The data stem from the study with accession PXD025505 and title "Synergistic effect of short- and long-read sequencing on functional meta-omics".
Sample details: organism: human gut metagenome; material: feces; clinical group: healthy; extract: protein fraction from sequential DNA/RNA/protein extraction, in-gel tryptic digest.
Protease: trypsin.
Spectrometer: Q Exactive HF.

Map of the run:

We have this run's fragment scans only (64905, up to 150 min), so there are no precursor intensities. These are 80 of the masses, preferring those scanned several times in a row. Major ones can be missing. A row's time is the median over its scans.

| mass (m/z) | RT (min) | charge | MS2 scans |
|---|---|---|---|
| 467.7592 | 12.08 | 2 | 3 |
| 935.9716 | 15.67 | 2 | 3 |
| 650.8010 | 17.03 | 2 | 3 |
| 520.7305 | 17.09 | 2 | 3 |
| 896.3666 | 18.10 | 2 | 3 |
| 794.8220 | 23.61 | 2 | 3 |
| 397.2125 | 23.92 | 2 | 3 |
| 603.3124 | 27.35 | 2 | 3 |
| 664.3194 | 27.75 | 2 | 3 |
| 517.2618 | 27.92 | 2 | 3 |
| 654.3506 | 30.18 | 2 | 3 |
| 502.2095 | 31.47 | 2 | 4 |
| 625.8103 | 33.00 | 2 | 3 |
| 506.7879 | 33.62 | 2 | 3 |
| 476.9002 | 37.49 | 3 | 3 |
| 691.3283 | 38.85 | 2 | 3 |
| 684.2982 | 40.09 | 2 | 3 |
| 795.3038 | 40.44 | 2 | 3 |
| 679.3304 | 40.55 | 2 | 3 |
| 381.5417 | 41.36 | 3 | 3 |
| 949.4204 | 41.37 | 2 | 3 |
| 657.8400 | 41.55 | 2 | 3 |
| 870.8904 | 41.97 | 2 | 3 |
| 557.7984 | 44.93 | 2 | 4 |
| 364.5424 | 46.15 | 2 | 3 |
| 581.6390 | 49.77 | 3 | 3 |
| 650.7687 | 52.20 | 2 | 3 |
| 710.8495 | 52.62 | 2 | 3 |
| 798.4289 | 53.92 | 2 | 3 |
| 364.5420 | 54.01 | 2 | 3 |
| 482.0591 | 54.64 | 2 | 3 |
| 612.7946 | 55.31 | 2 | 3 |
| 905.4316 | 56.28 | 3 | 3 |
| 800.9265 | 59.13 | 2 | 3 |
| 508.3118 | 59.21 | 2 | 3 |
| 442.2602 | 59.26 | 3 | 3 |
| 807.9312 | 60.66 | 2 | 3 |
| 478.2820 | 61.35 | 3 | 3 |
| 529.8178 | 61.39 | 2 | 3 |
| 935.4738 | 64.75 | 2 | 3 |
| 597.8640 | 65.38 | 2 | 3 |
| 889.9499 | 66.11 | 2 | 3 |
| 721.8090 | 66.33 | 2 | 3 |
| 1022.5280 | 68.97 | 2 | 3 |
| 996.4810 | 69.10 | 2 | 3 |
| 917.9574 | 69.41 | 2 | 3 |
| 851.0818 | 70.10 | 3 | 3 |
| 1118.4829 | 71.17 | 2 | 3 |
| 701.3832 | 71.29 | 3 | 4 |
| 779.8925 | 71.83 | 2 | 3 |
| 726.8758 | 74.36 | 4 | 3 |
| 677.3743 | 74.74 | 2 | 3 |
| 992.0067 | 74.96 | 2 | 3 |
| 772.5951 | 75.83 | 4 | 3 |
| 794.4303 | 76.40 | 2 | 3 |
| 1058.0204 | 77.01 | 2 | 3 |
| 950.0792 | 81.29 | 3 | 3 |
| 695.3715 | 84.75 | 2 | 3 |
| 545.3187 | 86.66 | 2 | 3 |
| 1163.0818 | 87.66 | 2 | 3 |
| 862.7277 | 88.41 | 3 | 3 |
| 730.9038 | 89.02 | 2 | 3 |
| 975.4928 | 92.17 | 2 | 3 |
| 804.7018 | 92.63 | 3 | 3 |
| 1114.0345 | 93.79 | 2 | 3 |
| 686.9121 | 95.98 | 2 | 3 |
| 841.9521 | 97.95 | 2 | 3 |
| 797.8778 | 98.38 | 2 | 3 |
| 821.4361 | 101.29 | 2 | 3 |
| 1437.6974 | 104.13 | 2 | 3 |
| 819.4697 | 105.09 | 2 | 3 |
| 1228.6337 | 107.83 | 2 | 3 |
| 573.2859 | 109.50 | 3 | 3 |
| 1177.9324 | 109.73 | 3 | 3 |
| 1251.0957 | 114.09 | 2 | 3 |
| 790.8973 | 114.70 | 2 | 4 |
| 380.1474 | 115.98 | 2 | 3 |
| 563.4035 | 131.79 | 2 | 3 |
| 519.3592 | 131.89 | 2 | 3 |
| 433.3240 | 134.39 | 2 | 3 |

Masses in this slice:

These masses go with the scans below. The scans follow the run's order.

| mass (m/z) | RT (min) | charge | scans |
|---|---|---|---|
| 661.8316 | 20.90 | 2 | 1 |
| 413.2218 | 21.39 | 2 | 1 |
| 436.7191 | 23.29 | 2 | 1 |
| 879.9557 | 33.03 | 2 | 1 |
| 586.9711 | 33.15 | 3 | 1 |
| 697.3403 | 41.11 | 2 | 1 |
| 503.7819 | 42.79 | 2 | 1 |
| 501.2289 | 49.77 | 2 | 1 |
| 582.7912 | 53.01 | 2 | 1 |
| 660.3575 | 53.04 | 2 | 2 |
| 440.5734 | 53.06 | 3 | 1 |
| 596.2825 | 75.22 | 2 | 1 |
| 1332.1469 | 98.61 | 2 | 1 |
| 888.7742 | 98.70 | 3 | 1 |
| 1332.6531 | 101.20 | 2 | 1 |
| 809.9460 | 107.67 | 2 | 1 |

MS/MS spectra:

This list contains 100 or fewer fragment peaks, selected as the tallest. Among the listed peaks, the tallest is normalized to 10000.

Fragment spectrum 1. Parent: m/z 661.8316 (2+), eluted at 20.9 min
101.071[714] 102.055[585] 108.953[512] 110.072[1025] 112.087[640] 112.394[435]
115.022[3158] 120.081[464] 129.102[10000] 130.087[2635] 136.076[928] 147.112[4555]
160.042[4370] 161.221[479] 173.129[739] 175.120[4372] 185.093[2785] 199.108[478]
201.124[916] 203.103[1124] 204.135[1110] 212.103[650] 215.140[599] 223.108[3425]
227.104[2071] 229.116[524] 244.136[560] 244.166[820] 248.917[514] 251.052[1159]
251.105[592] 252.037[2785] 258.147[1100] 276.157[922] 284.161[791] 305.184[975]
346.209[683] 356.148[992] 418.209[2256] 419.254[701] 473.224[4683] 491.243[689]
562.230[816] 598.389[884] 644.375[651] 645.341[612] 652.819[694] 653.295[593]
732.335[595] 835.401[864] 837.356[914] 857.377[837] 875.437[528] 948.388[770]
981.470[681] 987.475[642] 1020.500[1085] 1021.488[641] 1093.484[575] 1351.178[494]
Best match: unknown

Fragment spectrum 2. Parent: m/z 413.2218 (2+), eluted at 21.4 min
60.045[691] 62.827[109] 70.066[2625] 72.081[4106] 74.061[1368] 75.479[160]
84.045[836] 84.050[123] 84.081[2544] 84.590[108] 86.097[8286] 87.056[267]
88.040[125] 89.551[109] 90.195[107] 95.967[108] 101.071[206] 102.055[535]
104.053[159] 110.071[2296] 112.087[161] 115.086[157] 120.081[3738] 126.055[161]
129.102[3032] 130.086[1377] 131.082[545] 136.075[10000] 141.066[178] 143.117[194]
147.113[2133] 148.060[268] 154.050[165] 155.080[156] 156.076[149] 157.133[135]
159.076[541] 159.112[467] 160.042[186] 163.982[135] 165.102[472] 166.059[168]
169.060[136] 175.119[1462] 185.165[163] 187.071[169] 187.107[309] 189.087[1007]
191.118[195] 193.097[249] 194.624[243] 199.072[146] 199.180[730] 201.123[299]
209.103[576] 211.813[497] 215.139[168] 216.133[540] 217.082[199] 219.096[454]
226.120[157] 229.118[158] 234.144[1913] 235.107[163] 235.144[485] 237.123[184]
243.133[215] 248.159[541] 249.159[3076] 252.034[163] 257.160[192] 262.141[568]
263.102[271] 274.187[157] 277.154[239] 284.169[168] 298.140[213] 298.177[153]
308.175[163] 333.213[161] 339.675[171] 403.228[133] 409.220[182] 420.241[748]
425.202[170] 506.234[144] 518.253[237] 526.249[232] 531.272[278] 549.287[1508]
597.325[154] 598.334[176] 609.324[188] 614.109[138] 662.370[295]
Best match: YLESVSK, near certain, 98%
Peak assignments:
immonium Y 136.08
immonium L/I 86.10
immonium V 72.08
a(2) 249.16
y(1)-H2O 129.10
immonium K-NH3 84.08
y(1) 147.11
y(2) 234.14
y(5) 549.29
y(1)-NH3 130.09
internal ES-CO 189.09
immonium E-H2O 84.05
y(4) 420.24
immonium S 60.05
y(2)-H2O 216.13
immonium E 102.06
internal SV-CO 159.11
internal SV 187.11
y(6) 662.37
y(5)-H2O 531.27
b(2) 277.15
internal LE 243.13
internal ES 217.08
internal LE-CO 215.14
y(3) 333.21
internal ES-H2O 199.07

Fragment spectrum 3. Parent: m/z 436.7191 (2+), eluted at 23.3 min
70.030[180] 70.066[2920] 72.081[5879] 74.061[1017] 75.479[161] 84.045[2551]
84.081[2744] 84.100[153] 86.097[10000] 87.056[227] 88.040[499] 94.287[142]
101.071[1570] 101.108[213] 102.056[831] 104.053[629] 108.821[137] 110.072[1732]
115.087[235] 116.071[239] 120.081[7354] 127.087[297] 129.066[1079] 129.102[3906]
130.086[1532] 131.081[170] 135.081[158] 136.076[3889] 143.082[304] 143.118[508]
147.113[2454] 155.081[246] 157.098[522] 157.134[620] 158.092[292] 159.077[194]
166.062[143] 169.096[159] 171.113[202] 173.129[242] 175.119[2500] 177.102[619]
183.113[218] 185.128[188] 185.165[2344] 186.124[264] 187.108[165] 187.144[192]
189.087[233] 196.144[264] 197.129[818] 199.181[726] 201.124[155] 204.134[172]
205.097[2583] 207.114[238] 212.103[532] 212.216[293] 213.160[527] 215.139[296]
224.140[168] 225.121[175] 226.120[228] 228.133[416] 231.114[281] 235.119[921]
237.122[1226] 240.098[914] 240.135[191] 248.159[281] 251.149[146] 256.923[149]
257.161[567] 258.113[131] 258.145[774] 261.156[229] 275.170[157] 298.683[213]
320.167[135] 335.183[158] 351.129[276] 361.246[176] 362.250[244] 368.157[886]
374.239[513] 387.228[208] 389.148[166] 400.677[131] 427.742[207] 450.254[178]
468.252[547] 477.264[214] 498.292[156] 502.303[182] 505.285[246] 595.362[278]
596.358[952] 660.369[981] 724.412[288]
Best match: [Gln->pyro-Glu]-QQQMVQK, likely, 65%; other, long shot, 35%
Peak assignments:
immonium V 72.08
y(1)-H2O 129.10
immonium K-NH3 84.08
a(1) 84.05
y(1) 147.11
immonium Q 101.07
y(1)-NH3 130.09
b(2) 240.10
b(3) 368.16
y(2)-NH3 258.15
immonium M 104.05
y(2)-H2O 257.16
a(2) 212.10
y(3) 374.24
b(3)-NH3 351.13
y(4) 505.29
immonium K 101.11
y(2) 275.17

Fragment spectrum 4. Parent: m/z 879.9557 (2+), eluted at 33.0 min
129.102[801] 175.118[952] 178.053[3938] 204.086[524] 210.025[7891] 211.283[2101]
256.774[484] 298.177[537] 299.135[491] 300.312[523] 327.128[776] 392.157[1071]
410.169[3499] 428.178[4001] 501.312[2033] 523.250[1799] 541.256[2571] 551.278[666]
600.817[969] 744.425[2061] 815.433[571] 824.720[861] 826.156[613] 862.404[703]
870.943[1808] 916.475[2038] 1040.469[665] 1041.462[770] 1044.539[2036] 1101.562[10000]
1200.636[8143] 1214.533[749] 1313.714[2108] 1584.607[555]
Best match: ENTTIVGGAGDKDAIAAR, near certain, 99%
Peak assignments:
y(12) 1101.56
y(13) 1200.64
b(4)-H2O 428.18
b(5)-H2O 541.26
y(14) 1313.71
y(7) 744.43
y(9) 916.48
y(11) 1044.54
y(5) 501.31
precursor-H2O^2 870.94
y(13)^2 600.82
y(1) 175.12
b(3)-H2O 327.13
y(12)^2 551.28
y(17)^2 815.43

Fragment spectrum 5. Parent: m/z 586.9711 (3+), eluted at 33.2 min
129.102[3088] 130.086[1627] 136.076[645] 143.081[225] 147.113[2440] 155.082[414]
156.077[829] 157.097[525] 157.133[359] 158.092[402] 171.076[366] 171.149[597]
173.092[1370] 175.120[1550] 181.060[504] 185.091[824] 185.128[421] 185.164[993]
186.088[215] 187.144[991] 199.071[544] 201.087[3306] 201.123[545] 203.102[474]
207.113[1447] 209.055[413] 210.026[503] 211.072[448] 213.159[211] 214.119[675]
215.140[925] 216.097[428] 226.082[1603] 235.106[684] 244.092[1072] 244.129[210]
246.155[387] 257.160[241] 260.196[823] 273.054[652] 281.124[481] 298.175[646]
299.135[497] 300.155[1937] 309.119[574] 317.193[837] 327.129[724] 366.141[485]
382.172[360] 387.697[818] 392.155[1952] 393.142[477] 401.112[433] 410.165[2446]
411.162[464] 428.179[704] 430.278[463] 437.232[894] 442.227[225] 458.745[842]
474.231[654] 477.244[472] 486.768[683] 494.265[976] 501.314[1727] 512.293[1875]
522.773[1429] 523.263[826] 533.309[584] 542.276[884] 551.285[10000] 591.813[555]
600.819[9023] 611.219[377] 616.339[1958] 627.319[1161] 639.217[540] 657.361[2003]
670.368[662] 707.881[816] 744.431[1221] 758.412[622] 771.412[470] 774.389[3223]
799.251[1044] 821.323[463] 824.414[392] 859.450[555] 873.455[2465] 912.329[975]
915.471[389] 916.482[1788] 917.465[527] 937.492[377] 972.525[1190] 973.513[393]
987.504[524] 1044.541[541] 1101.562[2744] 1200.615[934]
Same neutral mass as scan 4, at another charge and at about the same time. The peaks in common include scan 4's y(1), y(5), y(7), y(9), y(11), y(12), y(12)^2 and y(13)^2.
Best match: ENTTIVGGAGDKDAIAAR, near certain, 99%
Peak assignments:
y(12)^2 551.29
y(13)^2 600.82
internal VG-CO 129.10
y(12) 1101.56
y(14)^2 657.36
y(6) 616.34
internal DAI 300.16
y(9) 916.48
y(5) 501.31
b(2)-H2O 226.08
y(1) 175.12
y(11)^2 522.77
y(7) 744.43
b(2) 244.09
internal IV-CO 185.16
internal TI-CO 187.14
y(10)^2 494.27
internal TI 215.14
y(12)-H2O^2 542.28
y(9)^2 458.75
y(3) 317.19
internal TT-H2O 185.09
y(15)^2 707.88
b(3)-H2O 327.13
b(4)-H2O 428.18
internal VGG 214.12
y(16)^2 758.41
y(13)-H2O^2 591.81
y(11) 1044.54
internal VG 157.10
internal TT 203.10
y(4) 430.28
a(2) 216.10
internal AI 185.13
y(1)-NH3 158.09
y(2) 246.16
internal AI-CO 157.13
internal AA 143.08
internal GGA 186.09
internal IV 213.16
internal DK 244.13

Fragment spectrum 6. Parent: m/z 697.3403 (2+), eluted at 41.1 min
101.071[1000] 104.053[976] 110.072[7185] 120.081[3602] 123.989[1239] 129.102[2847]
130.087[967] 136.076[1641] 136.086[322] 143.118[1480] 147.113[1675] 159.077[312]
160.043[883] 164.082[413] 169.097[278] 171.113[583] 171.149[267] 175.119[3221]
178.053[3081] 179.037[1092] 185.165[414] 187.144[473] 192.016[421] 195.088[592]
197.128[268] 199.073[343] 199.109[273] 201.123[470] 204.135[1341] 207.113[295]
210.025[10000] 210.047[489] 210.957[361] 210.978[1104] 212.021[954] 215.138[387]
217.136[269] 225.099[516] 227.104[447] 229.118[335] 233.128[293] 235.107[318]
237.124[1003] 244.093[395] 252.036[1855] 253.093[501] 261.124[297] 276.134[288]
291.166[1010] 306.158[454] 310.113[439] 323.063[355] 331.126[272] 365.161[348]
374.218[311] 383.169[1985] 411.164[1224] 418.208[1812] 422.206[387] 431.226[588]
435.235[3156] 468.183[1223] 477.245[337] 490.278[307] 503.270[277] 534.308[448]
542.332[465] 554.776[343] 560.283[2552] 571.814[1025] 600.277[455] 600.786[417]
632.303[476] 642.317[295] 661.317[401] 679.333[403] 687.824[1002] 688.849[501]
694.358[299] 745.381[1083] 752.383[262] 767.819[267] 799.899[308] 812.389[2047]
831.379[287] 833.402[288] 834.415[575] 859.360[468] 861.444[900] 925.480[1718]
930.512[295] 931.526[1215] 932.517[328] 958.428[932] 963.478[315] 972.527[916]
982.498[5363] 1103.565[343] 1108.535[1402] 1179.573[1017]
Best match: ASDHGLDYVPYR via the M+1 peak, very likely, 90%
Peak assignments:
immonium H 110.07
y(8) 982.50
y(1) 175.12
y(3) 435.24
y(9)^2 560.28
y(6) 812.39
a(4) 383.17
y(3)-NH3 418.21
y(7) 925.48
immonium Y 136.08
b(4) 411.16
b(5) 468.18
precursor-H2O^2 687.82
b(9) 958.43
b(8) 859.36
y(4) 534.31
internal DHG 310.11
y(11)^2 661.32
b(2) 159.08

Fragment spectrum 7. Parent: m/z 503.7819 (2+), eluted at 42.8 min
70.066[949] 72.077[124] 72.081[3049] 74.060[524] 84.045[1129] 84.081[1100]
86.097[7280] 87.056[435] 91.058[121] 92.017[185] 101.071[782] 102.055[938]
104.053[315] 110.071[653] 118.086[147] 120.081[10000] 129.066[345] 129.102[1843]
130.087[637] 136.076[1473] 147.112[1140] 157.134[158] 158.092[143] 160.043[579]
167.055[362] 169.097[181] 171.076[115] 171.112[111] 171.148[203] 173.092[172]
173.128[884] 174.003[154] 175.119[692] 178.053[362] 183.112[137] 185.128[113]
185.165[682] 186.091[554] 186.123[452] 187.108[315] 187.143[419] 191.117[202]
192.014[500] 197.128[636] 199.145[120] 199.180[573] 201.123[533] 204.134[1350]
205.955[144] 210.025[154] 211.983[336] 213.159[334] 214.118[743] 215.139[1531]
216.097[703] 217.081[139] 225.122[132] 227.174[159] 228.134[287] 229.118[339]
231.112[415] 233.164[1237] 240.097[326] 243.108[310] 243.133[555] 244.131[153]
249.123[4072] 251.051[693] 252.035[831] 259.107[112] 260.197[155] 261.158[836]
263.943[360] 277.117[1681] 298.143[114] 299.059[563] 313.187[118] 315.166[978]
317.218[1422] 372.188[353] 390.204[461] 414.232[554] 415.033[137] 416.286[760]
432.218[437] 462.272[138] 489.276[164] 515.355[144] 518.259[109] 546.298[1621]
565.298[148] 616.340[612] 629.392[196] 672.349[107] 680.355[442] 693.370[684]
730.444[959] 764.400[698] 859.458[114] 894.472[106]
Best match: FETNVVIGK, near certain, 99%
Peak assignments:
immonium F 120.08
immonium L/I 86.10
a(2) 249.12
immonium V 72.08
y(1)-H2O 129.10
b(2) 277.12
y(3) 317.22
y(2) 204.13
y(1) 147.11
immonium E-H2O 84.05
immonium K-NH3 84.08
internal TNV 315.17
y(7) 730.44
immonium E 102.06
y(4) 416.29
internal NV 214.12
internal TN 216.10
internal VI-CO 185.17
y(1)-NH3 130.09
internal TNVV 414.23
immonium T 74.06
y(2)-H2O 186.12
immonium N 87.06
internal VI 213.16
y(2)-NH3 187.11
internal VV-CO 171.15
y(6) 629.39
y(5) 515.36
internal VV 199.15
internal NVV 313.19
b(2)-H2O 259.11
internal IG 171.11

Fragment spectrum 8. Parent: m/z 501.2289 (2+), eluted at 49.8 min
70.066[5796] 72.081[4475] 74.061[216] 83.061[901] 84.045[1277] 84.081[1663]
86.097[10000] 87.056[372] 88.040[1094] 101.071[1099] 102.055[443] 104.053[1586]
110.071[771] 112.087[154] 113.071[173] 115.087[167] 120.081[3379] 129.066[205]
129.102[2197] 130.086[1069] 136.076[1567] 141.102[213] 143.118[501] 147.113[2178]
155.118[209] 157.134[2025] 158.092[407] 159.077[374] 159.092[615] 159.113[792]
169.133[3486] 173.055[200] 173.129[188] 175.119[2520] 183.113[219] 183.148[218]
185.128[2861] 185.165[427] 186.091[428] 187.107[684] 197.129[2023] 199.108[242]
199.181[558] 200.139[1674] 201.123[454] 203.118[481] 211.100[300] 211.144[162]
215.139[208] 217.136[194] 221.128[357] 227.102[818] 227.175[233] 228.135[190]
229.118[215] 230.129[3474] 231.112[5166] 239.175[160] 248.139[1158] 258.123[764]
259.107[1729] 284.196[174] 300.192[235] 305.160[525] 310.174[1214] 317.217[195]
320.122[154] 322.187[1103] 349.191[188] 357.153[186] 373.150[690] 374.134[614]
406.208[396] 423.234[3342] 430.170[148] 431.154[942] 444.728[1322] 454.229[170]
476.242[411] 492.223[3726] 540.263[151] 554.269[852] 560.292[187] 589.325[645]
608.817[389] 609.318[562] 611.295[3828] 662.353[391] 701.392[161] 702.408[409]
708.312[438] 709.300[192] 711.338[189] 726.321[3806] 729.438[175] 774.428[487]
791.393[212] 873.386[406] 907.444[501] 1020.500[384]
Best match: QFDGMTFR, near certain, 99%
Peak assignments:
y(5) 611.30
y(6) 726.32
precursor-H2O^2 492.22
immonium F 120.08
y(3) 423.23
y(1) 175.12
b(2)-NH3 259.11
immonium M 104.05
immonium Q-NH3 84.05
a(2) 248.14
y(2) 322.19
a(1) 101.07
immonium D 88.04
b(4)-NH3 431.15
y(4) 554.27
b(2)-H2O 258.12
b(3)-H2O 373.15
b(3)-NH3 374.13
y(2)-NH3 305.16
y(6)-H2O 708.31
y(1)-NH3 158.09
y(7) 873.39
y(3)-NH3 406.21
immonium T 74.06
y(6)-NH3 709.30
immonium R-NH3 112.09
internal FDG 320.12
b(4)-H2O 430.17

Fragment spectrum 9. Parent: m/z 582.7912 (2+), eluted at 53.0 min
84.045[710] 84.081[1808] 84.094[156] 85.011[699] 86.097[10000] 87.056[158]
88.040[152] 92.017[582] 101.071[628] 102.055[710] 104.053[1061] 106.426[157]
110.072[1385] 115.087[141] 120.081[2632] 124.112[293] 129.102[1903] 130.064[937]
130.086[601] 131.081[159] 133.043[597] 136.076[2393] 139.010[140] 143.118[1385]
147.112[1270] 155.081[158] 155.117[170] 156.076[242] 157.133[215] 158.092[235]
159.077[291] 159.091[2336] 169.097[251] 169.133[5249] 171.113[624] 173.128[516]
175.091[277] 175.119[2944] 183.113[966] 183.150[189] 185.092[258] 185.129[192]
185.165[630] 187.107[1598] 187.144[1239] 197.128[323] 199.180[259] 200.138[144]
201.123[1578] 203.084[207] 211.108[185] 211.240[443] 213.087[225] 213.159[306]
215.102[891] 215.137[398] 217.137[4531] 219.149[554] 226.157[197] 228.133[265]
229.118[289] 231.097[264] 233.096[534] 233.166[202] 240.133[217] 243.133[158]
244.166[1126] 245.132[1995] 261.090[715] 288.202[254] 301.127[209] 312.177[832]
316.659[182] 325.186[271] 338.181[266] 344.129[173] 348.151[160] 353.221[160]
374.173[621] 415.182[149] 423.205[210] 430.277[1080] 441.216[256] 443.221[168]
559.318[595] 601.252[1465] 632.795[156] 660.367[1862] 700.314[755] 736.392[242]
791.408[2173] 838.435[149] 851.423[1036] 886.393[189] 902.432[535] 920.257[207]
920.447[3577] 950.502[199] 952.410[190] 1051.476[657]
Best match: LMEMTEAALR, near certain, 99%
Peak assignments:
immonium L/I 86.10
a(2) 217.14
y(8) 920.45
y(1) 175.12
y(7) 791.41
b(2) 245.13
y(6) 660.37
y(4) 430.28
immonium M 104.05
immonium E-H2O 84.05
immonium E 102.06
b(3) 374.17
y(5) 559.32
y(8)-H2O 902.43
y(2) 288.20
y(1)-NH3 158.09

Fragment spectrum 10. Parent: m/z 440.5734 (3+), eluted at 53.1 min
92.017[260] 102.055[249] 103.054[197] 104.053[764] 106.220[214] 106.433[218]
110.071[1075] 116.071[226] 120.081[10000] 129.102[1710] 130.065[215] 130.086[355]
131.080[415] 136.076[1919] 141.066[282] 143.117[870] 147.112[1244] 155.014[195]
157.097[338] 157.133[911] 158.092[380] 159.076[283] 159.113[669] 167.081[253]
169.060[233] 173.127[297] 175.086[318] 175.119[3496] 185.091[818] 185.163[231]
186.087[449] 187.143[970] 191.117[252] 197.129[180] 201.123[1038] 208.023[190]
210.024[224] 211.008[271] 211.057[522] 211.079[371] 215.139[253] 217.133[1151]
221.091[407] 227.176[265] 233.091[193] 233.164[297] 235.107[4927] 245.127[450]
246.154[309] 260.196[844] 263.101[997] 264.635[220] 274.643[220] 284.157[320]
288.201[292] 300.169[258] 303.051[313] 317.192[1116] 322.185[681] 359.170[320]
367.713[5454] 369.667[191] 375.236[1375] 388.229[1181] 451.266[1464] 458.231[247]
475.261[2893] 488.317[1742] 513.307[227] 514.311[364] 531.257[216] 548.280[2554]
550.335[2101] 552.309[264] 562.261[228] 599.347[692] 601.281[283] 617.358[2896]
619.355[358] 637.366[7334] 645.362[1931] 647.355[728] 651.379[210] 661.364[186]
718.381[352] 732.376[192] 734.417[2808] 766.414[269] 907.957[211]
Best match: ANFQTIGLSAAAR, near certain, 99%
Peak assignments:
immonium F 120.08
y(1) 175.12
y(5) 475.26
y(7) 645.36
y(4) 388.23
y(3) 317.19
b(2) 186.09
a(2) 158.09
y(2) 246.15
y(3)-NH3 300.17
y(5)-NH3 458.23
b(2)-NH3 169.06
b(5) 562.26
Looks chimeric with: FPSVYLR, 2+, precursor 441.25. Ions: b(2) 245.13, y(2) 288.20, y(3) 451.27, y(4) 550.34, y(5) 637.37, y(6) 734.42

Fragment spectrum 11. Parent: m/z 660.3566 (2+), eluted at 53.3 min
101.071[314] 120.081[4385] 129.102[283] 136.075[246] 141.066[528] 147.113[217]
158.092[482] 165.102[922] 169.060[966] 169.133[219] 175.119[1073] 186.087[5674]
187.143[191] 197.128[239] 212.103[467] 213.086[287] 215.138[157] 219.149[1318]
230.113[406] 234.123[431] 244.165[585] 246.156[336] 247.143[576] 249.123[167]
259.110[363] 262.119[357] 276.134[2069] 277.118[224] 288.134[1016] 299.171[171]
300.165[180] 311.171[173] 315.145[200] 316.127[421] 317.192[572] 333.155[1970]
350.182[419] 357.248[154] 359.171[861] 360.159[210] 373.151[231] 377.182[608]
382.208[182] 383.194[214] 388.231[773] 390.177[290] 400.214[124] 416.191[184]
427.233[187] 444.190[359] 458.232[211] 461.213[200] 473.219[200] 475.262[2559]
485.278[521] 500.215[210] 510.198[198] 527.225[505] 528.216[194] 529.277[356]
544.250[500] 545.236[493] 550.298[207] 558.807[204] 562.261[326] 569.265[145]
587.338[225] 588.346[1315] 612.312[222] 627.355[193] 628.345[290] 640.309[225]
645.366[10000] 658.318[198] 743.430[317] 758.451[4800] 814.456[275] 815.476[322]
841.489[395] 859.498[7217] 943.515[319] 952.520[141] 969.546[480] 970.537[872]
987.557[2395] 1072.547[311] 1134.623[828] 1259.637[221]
Same neutral mass as scan 10, at another charge and at about the same time. Shared peaks include that scan's b(2), b(5), y(1), y(2), y(3), y(4), y(5) and y(7).
Best match: ANFQTIGLSAAAR, near certain, 99%
Peak assignments:
y(7) 645.37
y(9) 859.50
b(2) 186.09
y(8) 758.45
immonium F 120.08
y(5) 475.26
y(10) 987.56
internal FQ 276.13
b(3) 333.16
y(6) 588.35
y(1) 175.12
b(2)-NH3 169.06
y(10)-NH3 970.54
internal FQT-H2O 359.17
y(11) 1134.62
y(4) 388.23
internal FQT 377.18
y(3) 317.19
y(10)-H2O^2 485.28
b(5)-H2O 544.25
b(5)-NH3 545.24
a(2) 158.09
y(10)-H2O 969.55
internal QT-H2O 212.10
internal NF-CO 234.12
b(3)-NH3 316.13
internal QT 230.11
y(9)-H2O 841.49
b(4)-NH3 444.19
internal NF 262.12
y(2) 246.16
b(5) 562.26
immonium Q 101.07
internal NFQ 390.18
y(7)-NH3 628.35
internal TI-H2O 197.13
y(5)-NH3 458.23
y(11)-H2O^2 558.81
b(3)-H2O 315.15
b(4) 461.21
b(6)-NH3 658.32
y(7)-H2O 627.36
internal TI-CO 187.14
y(3)-NH3 300.17
internal TI 215.14

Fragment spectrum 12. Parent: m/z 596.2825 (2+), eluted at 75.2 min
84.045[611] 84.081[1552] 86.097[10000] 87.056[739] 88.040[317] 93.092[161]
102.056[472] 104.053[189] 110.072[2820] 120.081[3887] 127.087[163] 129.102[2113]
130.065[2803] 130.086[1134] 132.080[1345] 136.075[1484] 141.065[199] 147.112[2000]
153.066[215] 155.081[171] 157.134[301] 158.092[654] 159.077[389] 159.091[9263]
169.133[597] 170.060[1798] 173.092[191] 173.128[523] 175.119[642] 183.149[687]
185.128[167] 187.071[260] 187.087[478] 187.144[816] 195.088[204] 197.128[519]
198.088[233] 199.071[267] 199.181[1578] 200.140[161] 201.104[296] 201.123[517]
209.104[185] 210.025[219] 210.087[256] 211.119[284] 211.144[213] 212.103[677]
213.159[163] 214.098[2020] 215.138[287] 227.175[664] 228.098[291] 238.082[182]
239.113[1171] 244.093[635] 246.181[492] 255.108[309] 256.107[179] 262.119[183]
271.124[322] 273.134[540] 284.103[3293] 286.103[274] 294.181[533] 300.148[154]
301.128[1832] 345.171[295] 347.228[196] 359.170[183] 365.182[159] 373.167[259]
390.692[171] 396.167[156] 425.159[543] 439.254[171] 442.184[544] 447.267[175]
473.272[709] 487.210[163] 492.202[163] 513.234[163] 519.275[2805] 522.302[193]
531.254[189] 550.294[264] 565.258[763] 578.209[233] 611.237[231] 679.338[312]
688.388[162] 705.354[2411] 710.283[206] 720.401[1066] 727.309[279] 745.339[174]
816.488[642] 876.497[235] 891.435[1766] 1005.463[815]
Best match: WNWWGS[Formyl]TVK, likely, 80%; WNWWGST[Formyl]VK, long shot, 5%
Peak assignments (top candidate):
immonium W 159.09
b(2)-NH3 284.10
y(5) 519.28
y(6) 705.35
y(1)-H2O 129.10
y(1) 147.11
b(2) 301.13
y(7) 891.44
immonium K-NH3 84.08
y(1)-NH3 130.09
immonium N 87.06
a(2) 273.13
y(2) 246.18
y(3) 347.23
b(3) 487.21

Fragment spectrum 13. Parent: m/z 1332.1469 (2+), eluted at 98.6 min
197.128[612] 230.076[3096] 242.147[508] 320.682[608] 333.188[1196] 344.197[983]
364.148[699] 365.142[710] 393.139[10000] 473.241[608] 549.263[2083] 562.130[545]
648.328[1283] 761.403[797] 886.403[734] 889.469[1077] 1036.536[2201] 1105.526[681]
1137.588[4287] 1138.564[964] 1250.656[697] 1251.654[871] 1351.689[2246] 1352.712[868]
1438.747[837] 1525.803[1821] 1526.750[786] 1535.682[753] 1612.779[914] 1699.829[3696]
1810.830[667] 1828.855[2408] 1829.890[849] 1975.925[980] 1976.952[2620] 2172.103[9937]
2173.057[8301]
Best match: NDYVPVFESSSSTLTFQIVTDSAR, near certain, 99%
Peak assignments:
b(3) 393.14
y(20) 2172.10
y(10) 1137.59
y(16) 1699.83
b(2) 230.08
y(9) 1036.54
y(5) 549.26
y(14) 1525.80
y(6) 648.33
y(3) 333.19
y(8) 889.47
internal PVF 344.20
y(18) 1975.93
y(11) M+1 1251.65
y(13) 1438.75
y(7) 761.40
a(3) 365.14
internal FES 364.15
y(11) 1250.66
internal VP 197.13
internal QI 242.15

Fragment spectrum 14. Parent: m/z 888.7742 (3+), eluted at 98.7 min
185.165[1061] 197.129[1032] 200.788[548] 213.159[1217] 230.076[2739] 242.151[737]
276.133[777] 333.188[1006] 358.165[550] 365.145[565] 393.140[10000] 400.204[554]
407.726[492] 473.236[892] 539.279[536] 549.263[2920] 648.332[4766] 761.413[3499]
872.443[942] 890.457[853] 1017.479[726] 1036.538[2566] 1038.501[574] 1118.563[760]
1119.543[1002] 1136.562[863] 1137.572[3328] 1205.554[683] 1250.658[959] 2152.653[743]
Best match: NDYVPVFESSSSTLTFQIVTDSAR via the M+1 peak, very likely, 90%
Peak assignments:
b(3) 393.14
y(6) 648.33
y(7) 761.41
y(10) 1137.57
y(5) 549.26
b(2) 230.08
y(9) 1036.54
internal IV 213.16
internal IV-CO 185.17
internal VP 197.13
y(3) 333.19
y(11) 1250.66
y(8)-NH3 872.44
internal PVFE 473.24
internal FQ 276.13
internal QI 242.15
a(3) 365.15

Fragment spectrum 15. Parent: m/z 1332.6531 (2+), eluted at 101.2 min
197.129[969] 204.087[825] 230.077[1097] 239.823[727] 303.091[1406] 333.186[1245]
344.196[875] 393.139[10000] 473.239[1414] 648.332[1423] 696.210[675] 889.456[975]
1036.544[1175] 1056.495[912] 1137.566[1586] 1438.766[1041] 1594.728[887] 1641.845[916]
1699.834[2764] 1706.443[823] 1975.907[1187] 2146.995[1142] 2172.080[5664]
Best match: NDYVPVFESSSSTLTFQIVTDSAR via the M+1 peak, very likely, 90%
Peak assignments:
b(3) 393.14
y(20) 2172.08
y(16) 1699.83
y(6) 648.33
internal PVFE 473.24
y(3) 333.19
y(9) 1036.54
b(2) 230.08
y(13) 1438.77
internal VP 197.13
internal PVF 344.20

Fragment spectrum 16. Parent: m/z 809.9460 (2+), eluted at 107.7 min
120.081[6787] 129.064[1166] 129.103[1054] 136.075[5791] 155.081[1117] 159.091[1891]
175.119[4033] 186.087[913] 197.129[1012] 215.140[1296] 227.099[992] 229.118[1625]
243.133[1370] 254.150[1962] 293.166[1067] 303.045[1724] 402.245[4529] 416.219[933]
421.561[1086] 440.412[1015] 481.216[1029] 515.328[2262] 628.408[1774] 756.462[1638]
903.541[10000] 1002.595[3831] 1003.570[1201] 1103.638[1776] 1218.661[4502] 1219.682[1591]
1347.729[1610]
Best match: no peptide assigned

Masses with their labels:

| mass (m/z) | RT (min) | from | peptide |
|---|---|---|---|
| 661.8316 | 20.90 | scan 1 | unknown |
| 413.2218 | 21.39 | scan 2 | YLESVSK |
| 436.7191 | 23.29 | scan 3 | [Gln->pyro-Glu]-QQQMVQK (uncertain) |
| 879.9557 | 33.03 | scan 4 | ENTTIVGGAGDKDAIAAR |
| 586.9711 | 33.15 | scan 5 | ENTTIVGGAGDKDAIAAR |
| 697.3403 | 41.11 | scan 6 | ASDHGLDYVPYR via the M+1 peak |
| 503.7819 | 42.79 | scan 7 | FETNVVIGK |
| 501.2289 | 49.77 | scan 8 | QFDGMTFR |
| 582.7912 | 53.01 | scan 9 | LMEMTEAALR |
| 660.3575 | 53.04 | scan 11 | ANFQTIGLSAAAR |
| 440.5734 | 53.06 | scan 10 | ANFQTIGLSAAAR |
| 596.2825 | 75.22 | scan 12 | WNWWGS[Formyl]TVK (site uncertain) |
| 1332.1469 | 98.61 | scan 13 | NDYVPVFESSSSTLTFQIVTDSAR |
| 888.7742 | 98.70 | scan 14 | NDYVPVFESSSSTLTFQIVTDSAR via the M+1 peak |
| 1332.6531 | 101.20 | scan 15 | NDYVPVFESSSSTLTFQIVTDSAR via the M+1 peak |
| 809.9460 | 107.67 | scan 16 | unknown |